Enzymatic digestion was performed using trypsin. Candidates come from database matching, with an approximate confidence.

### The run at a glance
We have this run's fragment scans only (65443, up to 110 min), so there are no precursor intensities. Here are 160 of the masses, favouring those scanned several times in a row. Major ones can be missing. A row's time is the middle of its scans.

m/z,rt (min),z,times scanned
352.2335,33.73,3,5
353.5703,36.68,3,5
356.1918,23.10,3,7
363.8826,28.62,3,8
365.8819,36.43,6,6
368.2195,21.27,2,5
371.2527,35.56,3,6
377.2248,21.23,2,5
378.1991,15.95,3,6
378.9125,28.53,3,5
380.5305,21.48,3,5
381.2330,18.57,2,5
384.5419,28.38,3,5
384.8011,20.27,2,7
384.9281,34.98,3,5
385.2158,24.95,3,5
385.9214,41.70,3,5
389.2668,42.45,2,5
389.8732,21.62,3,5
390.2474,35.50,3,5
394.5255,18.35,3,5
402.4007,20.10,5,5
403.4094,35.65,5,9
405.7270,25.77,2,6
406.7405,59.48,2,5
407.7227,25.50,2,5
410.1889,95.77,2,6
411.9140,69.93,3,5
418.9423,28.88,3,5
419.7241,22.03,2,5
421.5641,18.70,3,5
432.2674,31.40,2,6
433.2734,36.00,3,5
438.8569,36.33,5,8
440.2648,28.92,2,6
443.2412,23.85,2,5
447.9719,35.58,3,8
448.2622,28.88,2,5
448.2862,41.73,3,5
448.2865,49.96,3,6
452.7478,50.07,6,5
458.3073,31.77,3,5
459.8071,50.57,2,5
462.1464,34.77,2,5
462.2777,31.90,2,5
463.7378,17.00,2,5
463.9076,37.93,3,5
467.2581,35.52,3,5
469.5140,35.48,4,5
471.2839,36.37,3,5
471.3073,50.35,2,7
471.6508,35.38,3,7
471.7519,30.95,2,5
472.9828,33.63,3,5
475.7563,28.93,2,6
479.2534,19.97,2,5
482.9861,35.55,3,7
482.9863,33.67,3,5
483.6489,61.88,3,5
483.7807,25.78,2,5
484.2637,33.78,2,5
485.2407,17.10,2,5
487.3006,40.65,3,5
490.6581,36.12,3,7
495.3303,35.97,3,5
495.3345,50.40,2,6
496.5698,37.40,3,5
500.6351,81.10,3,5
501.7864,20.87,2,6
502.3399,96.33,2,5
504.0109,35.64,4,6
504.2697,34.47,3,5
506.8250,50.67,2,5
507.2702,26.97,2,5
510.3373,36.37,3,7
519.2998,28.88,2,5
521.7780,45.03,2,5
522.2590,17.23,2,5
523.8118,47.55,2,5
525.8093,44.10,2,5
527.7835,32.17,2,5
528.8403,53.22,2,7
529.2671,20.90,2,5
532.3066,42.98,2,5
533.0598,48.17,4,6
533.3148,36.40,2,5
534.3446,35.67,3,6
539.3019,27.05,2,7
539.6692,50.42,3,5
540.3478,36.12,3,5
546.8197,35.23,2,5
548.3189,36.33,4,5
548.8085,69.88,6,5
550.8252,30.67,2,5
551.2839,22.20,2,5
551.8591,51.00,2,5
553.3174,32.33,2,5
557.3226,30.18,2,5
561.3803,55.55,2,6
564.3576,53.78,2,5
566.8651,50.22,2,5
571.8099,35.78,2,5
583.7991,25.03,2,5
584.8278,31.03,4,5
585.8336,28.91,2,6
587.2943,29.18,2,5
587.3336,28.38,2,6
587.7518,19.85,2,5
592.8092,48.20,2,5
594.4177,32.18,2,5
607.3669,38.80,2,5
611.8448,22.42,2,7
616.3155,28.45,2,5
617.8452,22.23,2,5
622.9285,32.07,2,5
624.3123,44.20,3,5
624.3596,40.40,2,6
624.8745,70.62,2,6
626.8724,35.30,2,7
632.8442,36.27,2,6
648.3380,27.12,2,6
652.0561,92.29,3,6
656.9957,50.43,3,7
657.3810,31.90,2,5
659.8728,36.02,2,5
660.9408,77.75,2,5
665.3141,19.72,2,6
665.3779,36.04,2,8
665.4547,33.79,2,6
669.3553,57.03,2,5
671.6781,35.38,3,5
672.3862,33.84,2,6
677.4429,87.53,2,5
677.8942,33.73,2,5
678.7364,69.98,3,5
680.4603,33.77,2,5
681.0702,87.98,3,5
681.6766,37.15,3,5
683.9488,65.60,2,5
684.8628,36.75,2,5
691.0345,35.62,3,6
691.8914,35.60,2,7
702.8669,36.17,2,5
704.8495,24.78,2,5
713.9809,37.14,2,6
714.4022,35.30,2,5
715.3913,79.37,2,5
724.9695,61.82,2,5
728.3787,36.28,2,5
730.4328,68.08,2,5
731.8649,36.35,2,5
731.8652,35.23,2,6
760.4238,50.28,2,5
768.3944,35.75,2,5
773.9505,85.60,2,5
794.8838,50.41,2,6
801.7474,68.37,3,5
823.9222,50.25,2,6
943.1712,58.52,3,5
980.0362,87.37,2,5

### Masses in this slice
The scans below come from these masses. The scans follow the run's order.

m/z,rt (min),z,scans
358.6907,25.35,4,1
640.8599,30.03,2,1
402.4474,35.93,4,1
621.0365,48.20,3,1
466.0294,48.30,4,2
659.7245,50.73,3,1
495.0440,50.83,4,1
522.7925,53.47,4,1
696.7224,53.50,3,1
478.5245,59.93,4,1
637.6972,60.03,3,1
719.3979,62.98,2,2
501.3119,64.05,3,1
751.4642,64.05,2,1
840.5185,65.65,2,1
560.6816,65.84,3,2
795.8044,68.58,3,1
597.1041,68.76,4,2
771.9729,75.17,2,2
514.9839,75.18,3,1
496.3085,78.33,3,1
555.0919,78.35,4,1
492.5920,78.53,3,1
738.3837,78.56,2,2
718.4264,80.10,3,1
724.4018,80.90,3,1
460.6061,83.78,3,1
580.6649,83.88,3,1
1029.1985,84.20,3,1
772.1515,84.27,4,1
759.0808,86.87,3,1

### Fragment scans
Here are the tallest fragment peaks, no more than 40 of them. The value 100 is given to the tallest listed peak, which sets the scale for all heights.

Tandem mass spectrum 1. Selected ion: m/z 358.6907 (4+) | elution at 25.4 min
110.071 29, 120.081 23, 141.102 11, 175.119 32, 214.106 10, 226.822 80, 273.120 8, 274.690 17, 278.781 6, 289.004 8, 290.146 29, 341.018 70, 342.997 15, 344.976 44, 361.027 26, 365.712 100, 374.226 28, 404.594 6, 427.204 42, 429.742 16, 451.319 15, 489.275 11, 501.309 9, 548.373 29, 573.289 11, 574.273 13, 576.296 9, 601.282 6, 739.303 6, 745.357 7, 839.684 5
Peak labels:
* 175.119 = y1 +R
* 290.146 = y2 +D
* 427.204 = y3 +H
* 214.106 = y3(2+)
* 574.273 = y4 +F
* 365.712 = b4(2+)
* 429.742 = b5(2+) +Q
* 501.309 = b2-NH3
* 110.071 = immonium H
* 120.081 = immonium F
Proposed sequence: [TMTpro]-RGPDQFHDR (confidence 0.99)

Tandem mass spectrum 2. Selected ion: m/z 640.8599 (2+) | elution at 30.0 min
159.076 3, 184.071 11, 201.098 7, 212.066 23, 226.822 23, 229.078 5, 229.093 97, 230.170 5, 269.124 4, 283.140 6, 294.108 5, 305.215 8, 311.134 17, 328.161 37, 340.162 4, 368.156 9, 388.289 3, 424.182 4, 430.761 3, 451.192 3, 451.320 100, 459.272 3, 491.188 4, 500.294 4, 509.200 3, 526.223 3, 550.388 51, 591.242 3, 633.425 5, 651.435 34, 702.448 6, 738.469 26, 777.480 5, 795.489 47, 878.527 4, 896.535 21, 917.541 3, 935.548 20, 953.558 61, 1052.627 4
Peak labels:
* 451.320 = y1 +K[TMTpro]
* 550.388 = y2 +V
* 651.435 = y3 +T
* 738.469 = y4 +S
* 795.489 = y5 +G
* 896.535 = y6 +T
* 953.558 = y7 +G
* 1052.627 = y8 +V
* 229.093 = b2 +NN
* 328.161 = b3 +V
* 633.425 = y3-H2O
* 777.480 = y5-H2O
* 878.527 = y6-H2O
* 935.548 = y7-H2O
* 212.066 = b2-NH3
* 311.134 = b3-NH3
* 368.156 = b4-NH3
* 526.223 = b6-NH3
* 201.098 = a2
* 159.076 = GT internal
* 305.215 = cleaved tag
Proposed sequence: NNVGTGSTVK[TMTpro] (confidence 0.99)

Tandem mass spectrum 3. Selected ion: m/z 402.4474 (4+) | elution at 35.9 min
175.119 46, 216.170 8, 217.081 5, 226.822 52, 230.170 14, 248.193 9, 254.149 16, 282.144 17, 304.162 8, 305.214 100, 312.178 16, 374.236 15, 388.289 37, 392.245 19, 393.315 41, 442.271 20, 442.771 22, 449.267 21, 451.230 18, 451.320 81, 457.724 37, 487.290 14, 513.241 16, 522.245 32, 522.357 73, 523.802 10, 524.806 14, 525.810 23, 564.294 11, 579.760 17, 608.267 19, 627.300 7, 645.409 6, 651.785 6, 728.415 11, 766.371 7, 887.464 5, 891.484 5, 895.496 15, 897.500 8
Peak labels:
* 175.119 = y1 +R
* 312.178 = y2 +H
* 627.300 = y4 +EW
* 457.724 = y6(2+) +MR
* 522.245 = y7(2+) +E
* 579.760 = y8(2+) +D
* 608.267 = y9(2+) +G
* 392.245 = b1 +[TMTpro]-S
* 449.267 = b2 +G
* 564.294 = b3 +D
* 766.371 = y5-NH3
* 513.241 = y7-H2O(2+)
* 305.214 = cleaved tag
Proposed sequence: [TMTpro]-SGDEMREWHR (confidence 0.99)

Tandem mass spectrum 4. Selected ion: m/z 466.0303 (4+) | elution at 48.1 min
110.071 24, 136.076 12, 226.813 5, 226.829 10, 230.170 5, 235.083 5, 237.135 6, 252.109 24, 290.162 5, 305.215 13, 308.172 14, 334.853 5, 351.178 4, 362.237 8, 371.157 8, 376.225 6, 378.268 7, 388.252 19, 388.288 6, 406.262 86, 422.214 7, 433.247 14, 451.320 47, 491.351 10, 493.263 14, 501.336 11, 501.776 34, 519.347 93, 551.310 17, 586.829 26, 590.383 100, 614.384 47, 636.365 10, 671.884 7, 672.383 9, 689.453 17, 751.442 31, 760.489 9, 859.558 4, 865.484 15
Peak labels:
* 451.320 = y1 +K[TMTpro]
* 614.384 = y2 +Y
* 751.442 = y3 +H
* 376.225 = y3(2+)
* 865.484 = y4 +N
* 433.247 = y4(2+)
* 501.776 = y5(2+) +H
* 334.853 = y5(3+)
* 551.310 = y6(2+) +V
* 586.829 = y7(2+) +A
* 636.365 = y8(2+) +V
* 671.884 = y9(2+) +A
* 406.262 = b1 +[TMTpro]-T
* 519.347 = b2 +L
* 590.383 = b3 +A
* 689.453 = b4 +V
* 760.489 = b5 +A
* 859.558 = b6 +V
* 493.263 = y5-NH3(2+)
* 501.336 = b2-H2O
* 378.268 = a1
* 491.351 = a2
* 237.135 = VH internal
* 252.109 = HN internal
* 308.172 = AVH internal
* 351.178 = VHN internal
* 422.214 = AVHN internal
* 110.071 = immonium H
* 136.076 = immonium Y
* 305.215 = cleaved tag
* 672.383 = y9(2+) M+1
Proposed sequence: [TMTpro]-TLAVAVHNHYK[TMTpro] (confidence 0.99)

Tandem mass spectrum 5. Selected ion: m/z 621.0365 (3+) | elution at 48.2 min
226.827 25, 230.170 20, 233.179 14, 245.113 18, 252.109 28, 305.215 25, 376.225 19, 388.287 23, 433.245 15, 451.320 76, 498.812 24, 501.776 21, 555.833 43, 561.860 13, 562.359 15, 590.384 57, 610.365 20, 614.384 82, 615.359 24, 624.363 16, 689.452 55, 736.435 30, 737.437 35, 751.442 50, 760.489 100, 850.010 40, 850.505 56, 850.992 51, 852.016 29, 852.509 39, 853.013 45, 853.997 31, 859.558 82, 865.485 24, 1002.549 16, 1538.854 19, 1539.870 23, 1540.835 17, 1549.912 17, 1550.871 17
Same neutral mass as scan 4, in a different charge state and at about the same time. Shared peaks include that scan's b6, y1, y2, y3, y3(2+), y4, y4(2+) and y5(2+).
Peak labels:
* 451.320 = y1 +K[TMTpro]
* 614.384 = y2 +Y
* 751.442 = y3 +H
* 376.225 = y3(2+)
* 865.485 = y4 +N
* 433.245 = y4(2+)
* 1002.549 = y5 +H
* 501.776 = y5(2+)
* 590.384 = b3 +[TMTpro]-TLA
* 689.452 = b4 +V
* 760.489 = b5 +A
* 859.558 = b6 +V
* 498.812 = b7(2+) +H
* 555.833 = b8(2+) +N
* 624.363 = b9(2+) +H
* 615.359 = prec-NH3(3+)
* 252.109 = HN internal
* 305.215 = cleaved tag
Proposed sequence: [TMTpro]-TLAVAVHNHYK[TMTpro] (confidence 0.99)

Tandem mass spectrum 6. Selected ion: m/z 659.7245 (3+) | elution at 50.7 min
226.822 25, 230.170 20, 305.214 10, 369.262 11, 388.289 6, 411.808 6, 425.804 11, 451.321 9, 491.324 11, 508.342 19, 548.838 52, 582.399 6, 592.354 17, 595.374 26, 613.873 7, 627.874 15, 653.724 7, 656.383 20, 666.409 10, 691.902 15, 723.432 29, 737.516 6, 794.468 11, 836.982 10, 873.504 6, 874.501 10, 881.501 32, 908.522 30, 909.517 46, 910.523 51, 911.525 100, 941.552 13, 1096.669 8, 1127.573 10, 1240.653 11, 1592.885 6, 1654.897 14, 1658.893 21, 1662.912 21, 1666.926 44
Peak labels:
* 451.321 = y1 +K[TMTpro]
* 508.342 = y2 +G
* 595.374 = y3 +S
* 666.409 = y4 +A
* 723.432 = y5 +G
* 794.468 = y6 +A
* 881.501 = y7 +S
* 1127.573 = y9 +MD
* 1240.653 = y10 +L
* 737.516 = b1 +[TMTpro]-K[TMTpro]
* 369.262 = b1(2+)
* 425.804 = b2(2+) +L
* 491.324 = b3(2+) +M
* 1096.669 = b4 +D
* 548.838 = b4(2+)
* 592.354 = b5(2+) +S
* 627.874 = b6(2+) +A
* 656.383 = b7(2+) +G
* 691.902 = b8(2+) +A
* 653.724 = prec-H2O(3+)
* 305.214 = cleaved tag
Proposed sequence: [TMTpro]-K[TMTpro]LMDSAGASGK[TMTpro] (confidence 0.99)

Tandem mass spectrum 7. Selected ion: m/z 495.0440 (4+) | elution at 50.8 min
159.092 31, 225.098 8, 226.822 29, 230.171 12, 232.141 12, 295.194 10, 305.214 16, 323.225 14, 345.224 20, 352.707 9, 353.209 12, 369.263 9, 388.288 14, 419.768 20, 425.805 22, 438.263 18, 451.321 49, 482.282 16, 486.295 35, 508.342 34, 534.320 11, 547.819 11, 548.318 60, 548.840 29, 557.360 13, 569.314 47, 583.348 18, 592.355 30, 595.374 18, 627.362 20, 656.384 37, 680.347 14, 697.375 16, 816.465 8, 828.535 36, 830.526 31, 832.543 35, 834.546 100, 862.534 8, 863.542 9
Same neutral mass as scan 6, at another charge and at about the same time. Recurring here: scan 6's b1(2+), b2(2+), b4(2+), b5(2+), b7(2+), y1, y2 and y3.
Peak labels:
* 451.321 = y1 +K[TMTpro]
* 508.342 = y2 +G
* 595.374 = y3 +S
* 369.263 = b1(2+) +[TMTpro]-K[TMTpro]
* 425.805 = b2(2+) +L
* 548.840 = b4(2+) +MD
* 592.355 = b5(2+) +S
* 656.384 = b7(2+) +AG
* 583.348 = b5-H2O(2+)
* 305.214 = cleaved tag
Proposed sequence: [TMTpro]-K[TMTpro]LMDSAGASGK[TMTpro] (confidence 0.99)

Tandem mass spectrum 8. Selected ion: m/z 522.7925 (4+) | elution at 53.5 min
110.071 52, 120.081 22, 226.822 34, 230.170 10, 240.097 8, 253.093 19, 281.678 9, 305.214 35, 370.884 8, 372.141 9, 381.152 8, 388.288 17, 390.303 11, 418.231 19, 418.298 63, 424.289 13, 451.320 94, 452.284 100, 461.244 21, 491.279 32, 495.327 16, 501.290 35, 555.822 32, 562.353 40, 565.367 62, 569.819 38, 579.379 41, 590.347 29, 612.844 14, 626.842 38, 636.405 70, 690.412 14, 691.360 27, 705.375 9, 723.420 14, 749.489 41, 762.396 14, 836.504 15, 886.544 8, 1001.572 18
Peak labels:
* 451.320 = y1 +K[TMTpro]
* 579.379 = y2 +Q
* 762.396 = y10(2+)
* 418.298 = b1 +[TMTpro]-L
* 565.367 = b2 +F
* 636.405 = b3 +A
* 749.489 = b4 +L
* 886.544 = b5 +H
* 1001.572 = b6 +D
* 501.290 = b6(2+)
* 569.819 = b7(2+) +H
* 626.842 = b8(2+) +N
* 418.231 = b8(3+)
* 691.360 = b9(2+) +E
* 461.244 = b9(3+)
* 562.353 = y2-NH3
* 281.678 = y2-NH3(2+)
* 690.412 = y3-NH3
* 390.303 = a1
* 253.093 = HD internal
* 381.152 = HNE internal
* 110.071 = immonium H
* 120.081 = immonium F
* 305.214 = cleaved tag
Proposed sequence: [TMTpro]-LFALHDHNEQQK[TMTpro] (confidence 0.99)

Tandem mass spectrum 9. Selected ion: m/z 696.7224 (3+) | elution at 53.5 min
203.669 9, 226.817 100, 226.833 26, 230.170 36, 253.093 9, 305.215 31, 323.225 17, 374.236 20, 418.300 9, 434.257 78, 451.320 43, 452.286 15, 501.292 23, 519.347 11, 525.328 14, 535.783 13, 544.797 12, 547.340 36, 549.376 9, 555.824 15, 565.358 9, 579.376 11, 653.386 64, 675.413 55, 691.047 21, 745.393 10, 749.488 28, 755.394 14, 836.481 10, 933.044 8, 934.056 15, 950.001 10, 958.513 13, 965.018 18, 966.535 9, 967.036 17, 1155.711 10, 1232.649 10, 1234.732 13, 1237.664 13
Same neutral mass as scan 8, in a different charge state and at about the same time. Shared peaks include scan 8's b1, b4, b6(2+), y1 and y2.
Peak labels:
* 451.320 = y1 +K[TMTpro]
* 579.376 = y2 +Q
* 836.481 = y4 +EQ
* 418.300 = b1 +[TMTpro]-L
* 749.488 = b4 +FAL
* 501.292 = b6(2+) +HD
* 755.394 = b10(2+)
* 535.783 = y6-NH3(2+)
* 691.047 = prec-NH3(3+)
* 305.215 = cleaved tag
Proposed sequence: [TMTpro]-LFALHDHNEQQK[TMTpro] (confidence 0.99)

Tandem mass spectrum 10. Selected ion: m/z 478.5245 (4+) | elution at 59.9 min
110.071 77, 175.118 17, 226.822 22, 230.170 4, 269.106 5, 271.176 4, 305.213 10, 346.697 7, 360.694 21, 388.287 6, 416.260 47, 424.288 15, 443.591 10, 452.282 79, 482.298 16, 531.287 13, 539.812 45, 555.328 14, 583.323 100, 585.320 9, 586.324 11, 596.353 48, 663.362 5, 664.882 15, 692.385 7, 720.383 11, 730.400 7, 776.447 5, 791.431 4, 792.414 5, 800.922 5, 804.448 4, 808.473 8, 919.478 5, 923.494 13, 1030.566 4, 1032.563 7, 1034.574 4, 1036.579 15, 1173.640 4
Peak labels:
* 175.118 = y1 +R
* 416.260 = y4 +GAI
* 531.287 = y5 +D
* 482.298 = y6(2+) +K[TMTpro]
* 539.812 = y7(2+) +D
* 596.353 = y8(2+) +L
* 664.882 = y9(2+) +H
* 443.591 = y9(3+)
* 730.400 = y10(2+) +M
* 452.282 = b1 +[TMTpro]-F
* 583.323 = b2 +M
* 720.383 = b3 +H
* 360.694 = b3(2+)
* 271.176 = y2-NH3
* 424.288 = a1
* 555.328 = a2
* 692.385 = a3
* 269.106 = MH internal
* 663.362 = DK[TMTpro]D internal
* 776.447 = LDK[TMTpro]D internal
* 110.071 = immonium H
* 305.213 = cleaved tag
Proposed sequence: [TMTpro]-FMHLDK[TMTpro]DGAIR (confidence 0.99)

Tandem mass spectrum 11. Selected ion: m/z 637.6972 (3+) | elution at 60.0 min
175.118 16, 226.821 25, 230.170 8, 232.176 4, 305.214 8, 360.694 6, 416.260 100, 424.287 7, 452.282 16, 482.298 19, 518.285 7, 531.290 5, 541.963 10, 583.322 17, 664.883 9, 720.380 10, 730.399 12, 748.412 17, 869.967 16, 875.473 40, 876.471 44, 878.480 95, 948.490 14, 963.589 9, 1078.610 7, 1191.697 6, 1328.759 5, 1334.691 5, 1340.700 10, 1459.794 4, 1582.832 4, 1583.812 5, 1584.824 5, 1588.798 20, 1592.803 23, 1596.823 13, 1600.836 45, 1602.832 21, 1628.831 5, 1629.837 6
Same neutral mass as scan 10, at another charge and at about the same time. Shared peaks include that scan's b3, b3(2+), y1, y4, y5, y6(2+), y9(2+) and y10(2+).
Peak labels:
* 175.118 = y1 +R
* 416.260 = y4 +GAI
* 531.290 = y5 +D
* 963.589 = y6 +K[TMTpro]
* 482.298 = y6(2+)
* 1078.610 = y7 +D
* 1191.697 = y8 +L
* 1328.759 = y9 +H
* 664.883 = y9(2+)
* 1459.794 = y10 +M
* 730.399 = y10(2+)
* 452.282 = b1 +[TMTpro]-F
* 583.322 = b2 +M
* 720.380 = b3 +H
* 360.694 = b3(2+)
* 948.490 = b5 +LD
* 748.412 = b7(2+) +K[TMTpro]D
* 424.287 = a1
* 305.214 = cleaved tag
Proposed sequence: [TMTpro]-FMHLDK[TMTpro]DGAIR (confidence 0.99)

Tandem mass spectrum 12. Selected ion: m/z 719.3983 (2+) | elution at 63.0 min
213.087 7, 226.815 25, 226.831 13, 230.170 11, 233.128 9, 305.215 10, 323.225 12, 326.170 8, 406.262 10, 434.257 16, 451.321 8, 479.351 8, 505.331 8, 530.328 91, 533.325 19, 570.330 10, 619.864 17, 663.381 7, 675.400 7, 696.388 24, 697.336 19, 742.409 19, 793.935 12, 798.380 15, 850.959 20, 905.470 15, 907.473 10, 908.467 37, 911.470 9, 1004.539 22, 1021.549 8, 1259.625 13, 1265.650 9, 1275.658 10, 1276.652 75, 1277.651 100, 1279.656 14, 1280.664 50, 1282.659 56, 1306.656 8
Peak labels:
* 530.328 = y4
* 742.409 = y6 +PD
* 905.470 = y7 +Y
* 1004.539 = y8 +V
* 434.257 = b1 +[TMTpro]-E
* 533.325 = b2 +V
* 696.388 = b3 +Y
* 908.467 = b5 +PD
* 1021.549 = b6 +I
* 406.262 = a1
* 505.331 = a2
* 326.170 = PDI internal
* 305.215 = cleaved tag
Proposed sequence: [TMTpro]-EVYPDIIER (confidence 0.99)

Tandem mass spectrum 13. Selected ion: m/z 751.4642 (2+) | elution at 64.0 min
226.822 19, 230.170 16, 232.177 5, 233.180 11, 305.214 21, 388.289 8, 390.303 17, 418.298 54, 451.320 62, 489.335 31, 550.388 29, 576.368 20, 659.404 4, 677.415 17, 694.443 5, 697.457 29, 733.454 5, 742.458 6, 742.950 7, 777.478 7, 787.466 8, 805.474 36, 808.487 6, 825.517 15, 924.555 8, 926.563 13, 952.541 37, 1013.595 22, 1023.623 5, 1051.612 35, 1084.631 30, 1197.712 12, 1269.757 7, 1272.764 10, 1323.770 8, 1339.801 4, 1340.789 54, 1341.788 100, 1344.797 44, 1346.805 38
Peak labels:
* 451.320 = y1 +K[TMTpro]
* 550.388 = y2 +V
* 697.457 = y3 +F
* 825.517 = y4 +Q
* 926.563 = y5 +T
* 1013.595 = y6 +S
* 1084.631 = y7 +A
* 418.298 = b1 +[TMTpro]-L
* 489.335 = b2 +A
* 576.368 = b3 +S
* 677.415 = b4 +T
* 805.474 = b5 +Q
* 952.541 = b6 +F
* 1051.612 = b7 +V
* 808.487 = y4-NH3
* 659.404 = b4-H2O
* 787.466 = b5-H2O
* 390.303 = a1
* 777.478 = a5
* 742.458 = prec-H2O(2+)
* 742.950 = prec-NH3(2+)
* 305.214 = cleaved tag
Proposed sequence: [TMTpro]-LASTQFVK[TMTpro] (confidence 0.99)

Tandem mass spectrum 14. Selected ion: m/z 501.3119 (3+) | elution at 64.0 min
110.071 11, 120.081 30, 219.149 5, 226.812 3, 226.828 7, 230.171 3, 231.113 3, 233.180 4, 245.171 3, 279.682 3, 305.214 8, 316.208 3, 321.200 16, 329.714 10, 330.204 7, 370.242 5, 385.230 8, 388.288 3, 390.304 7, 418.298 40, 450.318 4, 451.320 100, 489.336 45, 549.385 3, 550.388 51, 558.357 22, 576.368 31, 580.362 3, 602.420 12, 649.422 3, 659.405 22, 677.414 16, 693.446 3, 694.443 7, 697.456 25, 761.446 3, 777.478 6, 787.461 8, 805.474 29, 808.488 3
Same neutral mass as scan 13, at another charge and at about the same time. The peaks in common include scan 13's b1, b2, b3, b4, b5, y1, y2 and y3.
Peak labels:
* 451.320 = y1 +K[TMTpro]
* 550.388 = y2 +V
* 697.456 = y3 +F
* 418.298 = b1 +[TMTpro]-L
* 489.336 = b2 +A
* 576.368 = b3 +S
* 677.414 = b4 +T
* 805.474 = b5 +Q
* 808.488 = y4-NH3
* 558.357 = b3-H2O
* 659.405 = b4-H2O
* 787.461 = b5-H2O
* 390.304 = a1
* 649.422 = a4
* 777.478 = a5
* 120.081 = immonium F
* 305.214 = cleaved tag
Proposed sequence: [TMTpro]-LASTQFVK[TMTpro] (confidence 0.99)

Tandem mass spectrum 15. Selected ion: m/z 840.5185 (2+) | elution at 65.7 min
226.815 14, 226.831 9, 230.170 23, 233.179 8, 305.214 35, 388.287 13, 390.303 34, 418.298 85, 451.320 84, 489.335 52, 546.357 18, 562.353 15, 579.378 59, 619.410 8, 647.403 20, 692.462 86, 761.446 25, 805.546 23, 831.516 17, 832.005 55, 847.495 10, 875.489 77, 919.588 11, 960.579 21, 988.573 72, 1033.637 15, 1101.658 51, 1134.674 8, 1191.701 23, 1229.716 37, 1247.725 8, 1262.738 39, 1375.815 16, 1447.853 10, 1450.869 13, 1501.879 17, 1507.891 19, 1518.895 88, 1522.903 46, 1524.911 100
Peak labels:
* 451.320 = y1 +K[TMTpro]
* 579.378 = y2 +Q
* 692.462 = y3 +L
* 805.546 = y4 +I
* 919.588 = y5 +N
* 1033.637 = y6 +N
* 1134.674 = y7 +T
* 1191.701 = y8 +G
* 1262.738 = y9 +A
* 418.298 = b1 +[TMTpro]-L
* 489.335 = b2 +A
* 546.357 = b3 +G
* 647.403 = b4 +T
* 761.446 = b5 +N
* 875.489 = b6 +N
* 988.573 = b7 +I
* 1101.658 = b8 +L
* 1229.716 = b9 +Q
* 562.353 = y2-NH3
* 390.303 = a1
* 619.410 = a4
* 847.495 = a6
* 960.579 = a7
* 831.516 = prec-H2O(2+)
* 832.005 = prec-NH3(2+)
* 305.214 = cleaved tag
Proposed sequence: [TMTpro]-LAGTNNILQK[TMTpro] (confidence 0.99)

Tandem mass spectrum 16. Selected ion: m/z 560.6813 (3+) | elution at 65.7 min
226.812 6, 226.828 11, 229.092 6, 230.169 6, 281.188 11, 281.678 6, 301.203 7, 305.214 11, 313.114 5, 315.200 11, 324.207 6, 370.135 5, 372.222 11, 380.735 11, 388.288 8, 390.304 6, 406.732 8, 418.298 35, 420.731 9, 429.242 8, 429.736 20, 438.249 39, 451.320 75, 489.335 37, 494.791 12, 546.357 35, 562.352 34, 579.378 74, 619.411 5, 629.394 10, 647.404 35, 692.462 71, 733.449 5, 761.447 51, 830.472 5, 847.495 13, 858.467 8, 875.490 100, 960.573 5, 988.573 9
Same neutral mass as scan 15, in a different charge state and at about the same time. Recurring here: scan 15's b3, b4, b5, b6, b7, y1, y2 and y3.
Peak labels:
* 451.320 = y1 +K[TMTpro]
* 579.378 = y2 +Q
* 692.462 = y3 +L
* 418.298 = b1 +[TMTpro]-L
* 489.335 = b2 +A
* 546.357 = b3 +G
* 647.404 = b4 +T
* 761.447 = b5 +N
* 875.490 = b6 +N
* 988.573 = b7 +I
* 562.352 = y2-NH3
* 281.678 = y2-NH3(2+)
* 629.394 = b4-H2O
* 858.467 = b6-NH3
* 390.304 = a1
* 619.411 = a4
* 733.449 = a5
* 847.495 = a6
* 960.573 = a7
* 229.092 = NN internal
* 305.214 = cleaved tag
Proposed sequence: [TMTpro]-LAGTNNILQK[TMTpro] (confidence 0.99)

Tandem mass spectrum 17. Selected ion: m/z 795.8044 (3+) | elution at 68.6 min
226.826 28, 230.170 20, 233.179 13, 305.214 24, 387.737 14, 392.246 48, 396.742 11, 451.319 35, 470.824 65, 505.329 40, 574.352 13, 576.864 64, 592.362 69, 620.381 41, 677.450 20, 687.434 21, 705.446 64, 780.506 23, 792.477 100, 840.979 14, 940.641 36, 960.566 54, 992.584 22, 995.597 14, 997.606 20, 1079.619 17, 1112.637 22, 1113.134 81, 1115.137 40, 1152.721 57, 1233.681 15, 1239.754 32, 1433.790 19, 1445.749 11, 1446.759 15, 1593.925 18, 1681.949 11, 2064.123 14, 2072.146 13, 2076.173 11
Peak labels:
* 451.319 = y1 +K[TMTpro]
* 940.641 = y3 +GK[TMTpro]
* 470.824 = y3(2+)
* 1152.721 = y5 +PD
* 576.864 = y5(2+)
* 1239.754 = y6 +S
* 620.381 = y6(2+)
* 1593.925 = y9 +PAW
* 840.979 = y10(2+) +S
* 392.246 = b1 +[TMTpro]-S
* 505.329 = b2 +I
* 592.362 = b3 +S
* 705.446 = b4 +I
* 792.477 = b5 +S
* 960.566 = b7 +PA
* 1233.681 = b9 +WS
* 1445.749 = b11 +PD
* 574.352 = b3-H2O
* 687.434 = b4-H2O
* 677.450 = a4
* 305.214 = cleaved tag
* 1446.759 = b11 M+1
Proposed sequence: [TMTpro]-SISISPAWSPDGK[TMTpro]K[TMTpro] (confidence 0.99)

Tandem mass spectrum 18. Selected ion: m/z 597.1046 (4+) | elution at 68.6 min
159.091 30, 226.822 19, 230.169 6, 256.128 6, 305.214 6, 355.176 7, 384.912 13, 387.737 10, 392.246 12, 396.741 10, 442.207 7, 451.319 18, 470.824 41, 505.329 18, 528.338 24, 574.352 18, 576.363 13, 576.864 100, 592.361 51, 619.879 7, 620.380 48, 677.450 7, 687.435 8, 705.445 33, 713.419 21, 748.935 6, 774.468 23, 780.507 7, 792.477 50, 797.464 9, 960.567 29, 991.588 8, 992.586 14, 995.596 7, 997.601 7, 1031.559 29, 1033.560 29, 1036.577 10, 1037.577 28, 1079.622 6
Same neutral mass as scan 17, at another charge and at about the same time. Recurring here: scan 17's b3, b4, b5, b7, y1, y3(2+), y5(2+) and y6(2+).
Peak labels:
* 451.319 = y1 +K[TMTpro]
* 470.824 = y3(2+) +GK[TMTpro]
* 528.338 = y4(2+) +D
* 576.864 = y5(2+) +P
* 384.912 = y5(3+)
* 620.380 = y6(2+) +S
* 713.419 = y7(2+) +W
* 748.935 = y8(2+) +A
* 797.464 = y9(2+) +P
* 392.246 = b1 +[TMTpro]-S
* 505.329 = b2 +I
* 592.361 = b3 +S
* 705.445 = b4 +I
* 792.477 = b5 +S
* 960.567 = b7 +PA
* 574.352 = b3-H2O
* 687.435 = b4-H2O
* 774.468 = b5-H2O
* 677.450 = a4
* 256.128 = SPA internal
* 355.176 = PAW internal
* 442.207 = SPAW internal
* 159.091 = immonium W
* 305.214 = cleaved tag
Proposed sequence: [TMTpro]-SISISPAWSPDGK[TMTpro]K[TMTpro] (confidence 0.99)

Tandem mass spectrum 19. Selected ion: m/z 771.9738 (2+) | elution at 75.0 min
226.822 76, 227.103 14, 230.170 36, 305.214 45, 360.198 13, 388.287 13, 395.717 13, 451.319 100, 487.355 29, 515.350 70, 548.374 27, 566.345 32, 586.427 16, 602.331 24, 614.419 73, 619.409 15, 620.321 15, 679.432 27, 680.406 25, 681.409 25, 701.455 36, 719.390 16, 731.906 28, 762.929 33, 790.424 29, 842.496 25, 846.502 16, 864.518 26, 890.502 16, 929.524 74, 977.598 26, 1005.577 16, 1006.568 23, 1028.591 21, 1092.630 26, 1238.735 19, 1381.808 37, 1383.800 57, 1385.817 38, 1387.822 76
Peak labels:
* 451.319 = y1 +K[TMTpro]
* 566.345 = y2 +D
* 679.432 = y3 +I
* 842.496 = y4 +Y
* 929.524 = y5 +S
* 1028.591 = y6 +V
* 515.350 = b2 +[TMTpro]-PL
* 614.419 = b3 +V
* 701.455 = b4 +S
* 864.518 = b5 +Y
* 977.598 = b6 +I
* 1092.630 = b7 +D
* 846.502 = b5-H2O
* 487.355 = a2
* 586.427 = a3
* 305.214 = cleaved tag
Proposed sequence: [TMTpro]-PLVSYIDK[TMTpro] (confidence 0.99)

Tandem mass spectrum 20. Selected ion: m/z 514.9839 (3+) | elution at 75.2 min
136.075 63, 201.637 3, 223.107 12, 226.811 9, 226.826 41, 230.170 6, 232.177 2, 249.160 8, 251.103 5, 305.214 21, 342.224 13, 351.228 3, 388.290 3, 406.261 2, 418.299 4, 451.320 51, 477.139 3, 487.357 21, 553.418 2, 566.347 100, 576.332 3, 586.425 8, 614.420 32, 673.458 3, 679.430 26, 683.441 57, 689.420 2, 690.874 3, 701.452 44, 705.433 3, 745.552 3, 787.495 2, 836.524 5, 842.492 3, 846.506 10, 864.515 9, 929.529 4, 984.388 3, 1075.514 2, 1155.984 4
Same neutral mass as scan 19, at another charge and at about the same time. The peaks in common include that scan's b3, b4, b5, y1, y2, y3, y4 and y5.
Peak labels:
* 451.320 = y1 +K[TMTpro]
* 566.347 = y2 +D
* 679.430 = y3 +I
* 842.492 = y4 +Y
* 929.529 = y5 +S
* 614.420 = b3 +[TMTpro]-PLV
* 701.452 = b4 +S
* 864.515 = b5 +Y
* 683.441 = b4-H2O
* 846.506 = b5-H2O
* 487.357 = a2
* 586.425 = a3
* 673.458 = a4
* 836.524 = a5
* 223.107 = SY-CO internal
* 251.103 = SY internal
* 136.075 = immonium Y
* 305.214 = cleaved tag
Proposed sequence: [TMTpro]-PLVSYIDK[TMTpro] (confidence 0.98)

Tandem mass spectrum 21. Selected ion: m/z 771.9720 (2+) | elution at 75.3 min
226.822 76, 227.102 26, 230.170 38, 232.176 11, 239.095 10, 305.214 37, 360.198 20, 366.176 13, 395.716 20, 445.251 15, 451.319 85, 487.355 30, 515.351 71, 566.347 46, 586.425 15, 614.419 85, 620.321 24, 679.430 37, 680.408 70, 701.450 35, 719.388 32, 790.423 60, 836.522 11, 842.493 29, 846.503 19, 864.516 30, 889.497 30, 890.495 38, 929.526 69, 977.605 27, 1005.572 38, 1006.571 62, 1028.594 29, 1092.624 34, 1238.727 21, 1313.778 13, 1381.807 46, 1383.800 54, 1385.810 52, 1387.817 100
Same neutral mass as scan 20, at another charge and at about the same time. Shared peaks include scan 20's b3, b4, b5, y1, y2, y3, y4 and y5.
Peak labels:
* 451.319 = y1 +K[TMTpro]
* 566.347 = y2 +D
* 679.430 = y3 +I
* 842.493 = y4 +Y
* 929.526 = y5 +S
* 1028.594 = y6 +V
* 515.351 = b2 +[TMTpro]-PL
* 614.419 = b3 +V
* 701.450 = b4 +S
* 864.516 = b5 +Y
* 977.605 = b6 +I
* 1092.624 = b7 +D
* 846.503 = b5-H2O
* 487.355 = a2
* 586.425 = a3
* 836.522 = a5
* 305.214 = cleaved tag
Proposed sequence: [TMTpro]-PLVSYIDK[TMTpro] (confidence 0.99)

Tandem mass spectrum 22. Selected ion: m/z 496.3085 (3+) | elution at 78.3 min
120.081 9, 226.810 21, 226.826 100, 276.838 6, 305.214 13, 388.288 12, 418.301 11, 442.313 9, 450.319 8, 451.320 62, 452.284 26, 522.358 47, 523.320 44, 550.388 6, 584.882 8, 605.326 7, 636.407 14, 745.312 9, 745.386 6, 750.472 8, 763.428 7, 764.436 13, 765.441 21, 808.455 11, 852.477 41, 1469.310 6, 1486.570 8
Peak labels:
* 451.320 = y1 +K[TMTpro]
* 522.358 = y2 +A
* 750.472 = y4 +DI
* 452.284 = b1 +[TMTpro]-F
* 523.320 = b2 +A
* 636.407 = b3 +L
* 852.477 = b5 +TD
* 120.081 = immonium F
* 305.214 = cleaved tag
Proposed sequence: [TMTpro]-FALTDIAK[TMTpro] (confidence 0.99)

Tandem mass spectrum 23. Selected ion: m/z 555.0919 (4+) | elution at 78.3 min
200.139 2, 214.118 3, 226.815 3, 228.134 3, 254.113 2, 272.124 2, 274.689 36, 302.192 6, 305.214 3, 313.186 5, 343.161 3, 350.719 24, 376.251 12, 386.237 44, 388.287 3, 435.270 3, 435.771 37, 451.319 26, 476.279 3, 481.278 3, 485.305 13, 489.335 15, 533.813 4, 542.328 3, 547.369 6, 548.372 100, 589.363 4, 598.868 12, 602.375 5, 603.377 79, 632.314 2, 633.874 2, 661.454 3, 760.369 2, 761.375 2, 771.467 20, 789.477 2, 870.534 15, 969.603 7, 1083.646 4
Peak labels:
* 451.319 = y1 +K[TMTpro]
* 548.372 = y2 +P
* 274.689 = y2(2+)
* 661.454 = y3 +I
* 376.251 = b1 +[TMTpro]-A
* 489.335 = b2 +I
* 603.377 = b3 +N
* 771.467 = b5 +PA
* 870.534 = b6 +V
* 969.603 = b7 +V
* 1083.646 = b8 +N
* 200.139 = IN-CO internal
* 214.118 = VN internal
* 228.134 = IN internal
* 313.186 = VVN internal
* 481.278 = PAVVN internal
* 305.214 = cleaved tag
Proposed sequence: [TMTpro]-AINPAVVNISTTAIPK[TMTpro] (confidence 0.99)

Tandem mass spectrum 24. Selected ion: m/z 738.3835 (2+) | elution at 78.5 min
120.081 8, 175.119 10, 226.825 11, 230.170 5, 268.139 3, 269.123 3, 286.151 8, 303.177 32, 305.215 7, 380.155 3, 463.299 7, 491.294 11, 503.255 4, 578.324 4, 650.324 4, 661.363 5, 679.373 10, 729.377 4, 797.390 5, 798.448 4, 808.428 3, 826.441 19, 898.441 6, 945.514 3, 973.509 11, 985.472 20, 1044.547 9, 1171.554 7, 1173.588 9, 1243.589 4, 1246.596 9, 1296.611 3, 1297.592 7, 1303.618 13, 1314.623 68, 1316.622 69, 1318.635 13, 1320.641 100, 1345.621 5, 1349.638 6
Peak labels:
* 175.119 = y1 +R
* 303.177 = y2 +Q
* 503.255 = y4 +AE
* 650.324 = y5 +F
* 797.390 = y6 +F
* 898.441 = y7 +T
* 985.472 = y8 +S
* 491.294 = b1 +[TMTpro]-W
* 578.324 = b2 +S
* 679.373 = b3 +T
* 826.441 = b4 +F
* 973.509 = b5 +F
* 1044.547 = b6 +A
* 1173.588 = b7 +E
* 286.151 = y2-NH3
* 661.363 = b3-H2O
* 808.428 = b4-H2O
* 463.299 = a1
* 798.448 = a4
* 945.514 = a5
* 729.377 = prec-H2O(2+)
* 120.081 = immonium F
* 305.215 = cleaved tag
Proposed sequence: [TMTpro]-WSTFFAEQR (confidence 0.99)

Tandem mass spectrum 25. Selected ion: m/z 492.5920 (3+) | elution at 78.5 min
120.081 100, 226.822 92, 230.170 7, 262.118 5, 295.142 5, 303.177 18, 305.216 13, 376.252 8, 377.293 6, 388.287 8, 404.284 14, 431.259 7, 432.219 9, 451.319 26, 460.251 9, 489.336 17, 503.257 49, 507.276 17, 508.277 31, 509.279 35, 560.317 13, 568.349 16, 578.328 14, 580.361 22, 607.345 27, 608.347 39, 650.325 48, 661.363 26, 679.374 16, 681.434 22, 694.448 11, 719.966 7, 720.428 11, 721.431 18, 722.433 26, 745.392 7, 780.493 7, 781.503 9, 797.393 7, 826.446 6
Same neutral mass as scan 24, in a different charge state and at about the same time. Shared peaks include that scan's b2, b3, b4, y2, y4, y5 and y6.
Peak labels:
* 303.177 = y2 +QR
* 432.219 = y3 +E
* 503.257 = y4 +A
* 650.325 = y5 +F
* 797.393 = y6 +F
* 578.328 = b2 +[TMTpro]-WS
* 679.374 = b3 +T
* 826.446 = b4 +F
* 560.317 = b2-H2O
* 661.363 = b3-H2O
* 120.081 = immonium F
* 305.216 = cleaved tag
Proposed sequence: [TMTpro]-WSTFFAEQR (confidence 0.99)

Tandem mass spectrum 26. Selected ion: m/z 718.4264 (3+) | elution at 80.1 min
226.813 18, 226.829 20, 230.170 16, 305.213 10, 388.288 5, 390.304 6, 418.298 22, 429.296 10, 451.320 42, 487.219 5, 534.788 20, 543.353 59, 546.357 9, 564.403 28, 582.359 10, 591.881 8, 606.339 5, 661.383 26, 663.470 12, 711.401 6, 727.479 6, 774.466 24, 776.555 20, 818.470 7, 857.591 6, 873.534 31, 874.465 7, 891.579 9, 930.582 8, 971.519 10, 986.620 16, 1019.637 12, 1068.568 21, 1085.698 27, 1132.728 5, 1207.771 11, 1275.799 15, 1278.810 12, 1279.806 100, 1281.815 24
Peak labels:
* 451.320 = y1 +K[TMTpro]
* 582.359 = y2 +M
* 711.401 = y3 +E
* 874.465 = y4 +Y
* 971.519 = y5 +P
* 1068.568 = y6 +P
* 534.788 = y6(2+)
* 818.470 = y11(2+)
* 857.591 = b5
* 429.296 = b5(2+)
* 1085.698 = b7 +ID
* 543.353 = b7(2+)
* 591.881 = b8(2+) +P
* 1279.806 = b9 +P
* 727.479 = b4-NH3
* 487.219 = PPYE internal
* 305.213 = cleaved tag
Proposed sequence: [TMTpro]-RGLILIDPPYEMK[TMTpro] (confidence 0.99)

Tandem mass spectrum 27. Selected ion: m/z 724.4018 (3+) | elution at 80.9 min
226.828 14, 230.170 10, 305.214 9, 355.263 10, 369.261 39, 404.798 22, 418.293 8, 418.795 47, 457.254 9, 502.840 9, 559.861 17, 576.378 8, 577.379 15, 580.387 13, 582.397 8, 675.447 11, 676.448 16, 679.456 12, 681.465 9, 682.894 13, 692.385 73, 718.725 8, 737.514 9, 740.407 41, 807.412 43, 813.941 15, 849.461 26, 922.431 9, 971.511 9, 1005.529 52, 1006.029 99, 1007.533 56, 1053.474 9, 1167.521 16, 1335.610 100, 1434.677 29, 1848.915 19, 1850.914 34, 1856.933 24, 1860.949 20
Peak labels:
* 692.385 = y5
* 807.412 = y6 +D
* 922.431 = y7 +D
* 1053.474 = y8 +M
* 1167.521 = y9 +N
* 1335.610 = y11 +PA
* 1434.677 = y12 +V
* 737.514 = b1 +[TMTpro]-K[TMTpro]
* 369.261 = b1(2+)
* 418.795 = b2(2+) +V
* 502.840 = b4(2+) +PA
* 559.861 = b5(2+) +N
* 682.894 = b7(2+) +MD
* 740.407 = b8(2+) +D
* 813.941 = b9(2+) +F
* 849.461 = b10(2+) +A
* 457.254 = y3-NH3
* 718.725 = prec-NH3(3+)
* 305.214 = cleaved tag
Proposed sequence: [TMTpro]-K[TMTpro]VPANMDDFAWLR (confidence 0.99)

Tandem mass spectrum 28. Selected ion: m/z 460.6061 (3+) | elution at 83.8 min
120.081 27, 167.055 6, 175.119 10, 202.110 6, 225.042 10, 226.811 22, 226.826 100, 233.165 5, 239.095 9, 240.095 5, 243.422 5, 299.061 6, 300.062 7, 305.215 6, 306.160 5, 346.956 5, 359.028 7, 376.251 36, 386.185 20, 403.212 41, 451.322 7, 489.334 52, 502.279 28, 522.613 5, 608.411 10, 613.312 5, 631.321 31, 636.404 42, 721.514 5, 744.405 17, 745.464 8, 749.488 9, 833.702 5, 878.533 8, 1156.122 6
Peak labels:
* 175.119 = y1 +R
* 306.160 = y2 +M
* 403.212 = y3 +P
* 202.110 = y3(2+)
* 502.279 = y4 +V
* 631.321 = y5 +E
* 744.405 = y6 +L
* 376.251 = b1 +[TMTpro]-A
* 489.334 = b2 +I
* 636.404 = b3 +F
* 749.488 = b4 +L
* 878.533 = b5 +E
* 386.185 = y3-NH3
* 613.312 = y5-H2O
* 608.411 = a3
* 120.081 = immonium F
* 305.215 = cleaved tag
Proposed sequence: [TMTpro]-AIFLEVPMR (confidence 0.99)

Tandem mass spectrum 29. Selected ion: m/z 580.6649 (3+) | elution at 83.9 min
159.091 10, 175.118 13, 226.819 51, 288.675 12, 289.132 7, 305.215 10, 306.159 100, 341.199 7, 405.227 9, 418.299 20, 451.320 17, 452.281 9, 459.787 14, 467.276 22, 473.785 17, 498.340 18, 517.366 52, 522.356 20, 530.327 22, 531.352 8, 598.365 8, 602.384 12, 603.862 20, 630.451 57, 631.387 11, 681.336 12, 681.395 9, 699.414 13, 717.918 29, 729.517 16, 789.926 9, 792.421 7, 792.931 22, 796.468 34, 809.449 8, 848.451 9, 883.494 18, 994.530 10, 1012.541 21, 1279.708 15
Peak labels:
* 175.118 = y1 +R
* 306.159 = y2 +M
* 681.336 = y5 +FID
* 994.530 = y8 +SLI
* 288.675 = b2(2+) +[TMTpro]-RD
* 473.785 = b6(2+)
* 530.327 = b7(2+) +I
* 603.862 = b8(2+) +F
* 717.918 = b10(2+) +ID
* 289.132 = y2-NH3
* 305.215 = cleaved tag
Proposed sequence: [TMTpro]-RDLGSLIFIDMR (confidence 0.99)
Looks chimeric with: [TMTpro]-LVLVESPSNPLLR/3 at m/z 581.02, with y4 498.340, b2 517.366, b3 630.451, y6 699.414, b4 729.517, y7 796.468, y8 883.494, y9 1012.541

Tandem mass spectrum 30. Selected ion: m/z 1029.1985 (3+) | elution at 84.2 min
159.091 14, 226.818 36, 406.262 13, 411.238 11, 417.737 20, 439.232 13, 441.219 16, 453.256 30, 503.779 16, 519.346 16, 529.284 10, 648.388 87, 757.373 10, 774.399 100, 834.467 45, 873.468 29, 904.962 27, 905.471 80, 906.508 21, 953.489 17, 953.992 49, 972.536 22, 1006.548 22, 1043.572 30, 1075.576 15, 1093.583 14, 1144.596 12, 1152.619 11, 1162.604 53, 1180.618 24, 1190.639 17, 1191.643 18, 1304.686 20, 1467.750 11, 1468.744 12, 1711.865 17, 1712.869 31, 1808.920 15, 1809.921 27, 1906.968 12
Peak labels:
* 441.219 = y3 +HER
* 774.399 = y6 +PHV
* 873.468 = y7 +V
* 972.536 = y8 +V
* 1043.572 = y9 +A
* 1190.639 = y10 +F
* 1304.686 = y11 +N
* 1467.750 = y12 +Y
* 1711.865 = y14 +PF
* 1808.920 = y15 +P
* 904.962 = y15(2+)
* 953.489 = y16(2+) +P
* 406.262 = b1 +[TMTpro]-T
* 519.346 = b2 +L
* 648.388 = b3 +E
* 834.467 = b4 +W
* 1006.548 = b6 +AT
* 1093.583 = b7 +S
* 1180.618 = b8 +S
* 757.373 = y6-NH3
* 1075.576 = b7-H2O
* 1162.604 = b8-H2O
* 1152.619 = a8
* 439.232 = PPPF internal
* 159.091 = immonium W
* 1191.643 = y10 M+1
* 1468.744 = y12 M+1
* 1712.869 = y14 M+1
* 1809.921 = y15 M+1
Proposed sequence: [TMTpro]-TLEWATSSPPPFYNFAVVPHVHER (confidence 0.99)

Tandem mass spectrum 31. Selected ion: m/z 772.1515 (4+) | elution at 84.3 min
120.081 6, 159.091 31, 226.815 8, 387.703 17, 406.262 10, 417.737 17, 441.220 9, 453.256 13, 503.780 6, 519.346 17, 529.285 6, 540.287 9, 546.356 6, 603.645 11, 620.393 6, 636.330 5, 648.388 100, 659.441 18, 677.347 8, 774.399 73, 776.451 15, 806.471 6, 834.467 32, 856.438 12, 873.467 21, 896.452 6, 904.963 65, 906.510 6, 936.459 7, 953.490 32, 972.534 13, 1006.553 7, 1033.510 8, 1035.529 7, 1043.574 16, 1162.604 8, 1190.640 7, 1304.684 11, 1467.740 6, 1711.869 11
The same neutral mass as scan 30, in a different charge state and at about the same time. The peaks in common include scan 30's y8, y9, y10, y11, y12, y14, y15(2+) and y16(2+).
Peak labels:
* 441.220 = y3 +HER
* 540.287 = y4 +V
* 677.347 = y5 +H
* 774.399 = y6 +P
* 387.703 = y6(2+)
* 873.467 = y7 +V
* 972.534 = y8 +V
* 1043.574 = y9 +A
* 1190.640 = y10 +F
* 1304.684 = y11 +N
* 1467.740 = y12 +Y
* 1711.869 = y14 +PF
* 856.438 = y14(2+)
* 904.963 = y15(2+) +P
* 603.645 = y15(3+)
* 953.490 = y16(2+) +P
* 406.262 = b1 +[TMTpro]-T
* 519.346 = b2 +L
* 648.388 = b3 +E
* 834.467 = b4 +W
* 1006.553 = b6 +AT
* 896.452 = y15-NH3(2+)
* 1162.604 = b8-H2O
* 620.393 = a3
* 806.471 = a4
* 120.081 = immonium F
* 159.091 = immonium W
Proposed sequence: [TMTpro]-TLEWATSSPPPFYNFAVVPHVHER (confidence 0.99)

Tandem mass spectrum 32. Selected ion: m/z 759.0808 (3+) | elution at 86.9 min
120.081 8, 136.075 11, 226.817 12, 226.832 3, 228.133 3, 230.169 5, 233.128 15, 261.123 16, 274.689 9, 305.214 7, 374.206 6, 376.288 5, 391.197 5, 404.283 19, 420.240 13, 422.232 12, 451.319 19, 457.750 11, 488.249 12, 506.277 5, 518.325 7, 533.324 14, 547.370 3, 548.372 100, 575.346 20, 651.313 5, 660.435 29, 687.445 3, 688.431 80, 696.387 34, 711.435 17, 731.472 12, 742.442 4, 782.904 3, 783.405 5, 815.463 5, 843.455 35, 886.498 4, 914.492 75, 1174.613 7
Peak labels:
* 451.319 = y1 +K[TMTpro]
* 548.372 = y2 +P
* 274.689 = y2(2+)
* 711.435 = y3 +Y
* 420.240 = b1 +[TMTpro]-D
* 533.324 = b2 +I
* 696.387 = b3 +Y
* 843.455 = b4 +F
* 914.492 = b5 +A
* 1174.613 = b7 +PY
* 815.463 = a4
* 886.498 = a5
* 228.133 = LN internal
* 233.128 = PY-CO internal
* 261.123 = PY internal
* 374.206 = PYL internal
* 391.197 = YLN internal
* 488.249 = PYLN internal
* 651.313 = PYLNY internal
* 120.081 = immonium F
* 136.075 = immonium Y
* 305.214 = cleaved tag
Proposed sequence: [TMTpro]-DIYFAPYLNYYPK[TMTpro] (confidence 0.99)

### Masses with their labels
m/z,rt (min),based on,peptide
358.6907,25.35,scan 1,[TMTpro]-RGPDQFHDR
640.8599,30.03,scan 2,NNVGTGSTVK[TMTpro]
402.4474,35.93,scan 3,[TMTpro]-SGDEMREWHR
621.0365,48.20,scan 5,[TMTpro]-TLAVAVHNHYK[TMTpro]
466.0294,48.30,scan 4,[TMTpro]-TLAVAVHNHYK[TMTpro]
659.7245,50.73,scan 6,[TMTpro]-K[TMTpro]LMDSAGASGK[TMTpro]
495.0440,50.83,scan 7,[TMTpro]-K[TMTpro]LMDSAGASGK[TMTpro]
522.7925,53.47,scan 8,[TMTpro]-LFALHDHNEQQK[TMTpro]
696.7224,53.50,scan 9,[TMTpro]-LFALHDHNEQQK[TMTpro]
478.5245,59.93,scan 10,[TMTpro]-FMHLDK[TMTpro]DGAIR
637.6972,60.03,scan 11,[TMTpro]-FMHLDK[TMTpro]DGAIR
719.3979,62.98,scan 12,[TMTpro]-EVYPDIIER
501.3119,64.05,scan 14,[TMTpro]-LASTQFVK[TMTpro]
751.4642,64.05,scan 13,[TMTpro]-LASTQFVK[TMTpro]
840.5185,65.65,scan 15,[TMTpro]-LAGTNNILQK[TMTpro]
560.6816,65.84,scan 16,[TMTpro]-LAGTNNILQK[TMTpro]
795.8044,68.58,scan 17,[TMTpro]-SISISPAWSPDGK[TMTpro]K[TMTpro]
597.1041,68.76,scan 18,[TMTpro]-SISISPAWSPDGK[TMTpro]K[TMTpro]
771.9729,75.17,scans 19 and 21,[TMTpro]-PLVSYIDK[TMTpro]
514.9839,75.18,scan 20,[TMTpro]-PLVSYIDK[TMTpro]
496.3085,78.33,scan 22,[TMTpro]-FALTDIAK[TMTpro]
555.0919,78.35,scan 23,[TMTpro]-AINPAVVNISTTAIPK[TMTpro]
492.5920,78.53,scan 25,[TMTpro]-WSTFFAEQR
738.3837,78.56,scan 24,[TMTpro]-WSTFFAEQR
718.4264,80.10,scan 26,[TMTpro]-RGLILIDPPYEMK[TMTpro]
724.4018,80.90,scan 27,[TMTpro]-K[TMTpro]VPANMDDFAWLR
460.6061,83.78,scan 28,[TMTpro]-AIFLEVPMR
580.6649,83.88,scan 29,[TMTpro]-RDLGSLIFIDMR
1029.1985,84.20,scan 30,[TMTpro]-TLEWATSSPPPFYNFAVVPHVHER
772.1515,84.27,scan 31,[TMTpro]-TLEWATSSPPPFYNFAVVPHVHER
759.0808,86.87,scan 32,[TMTpro]-DIYFAPYLNYYPK[TMTpro]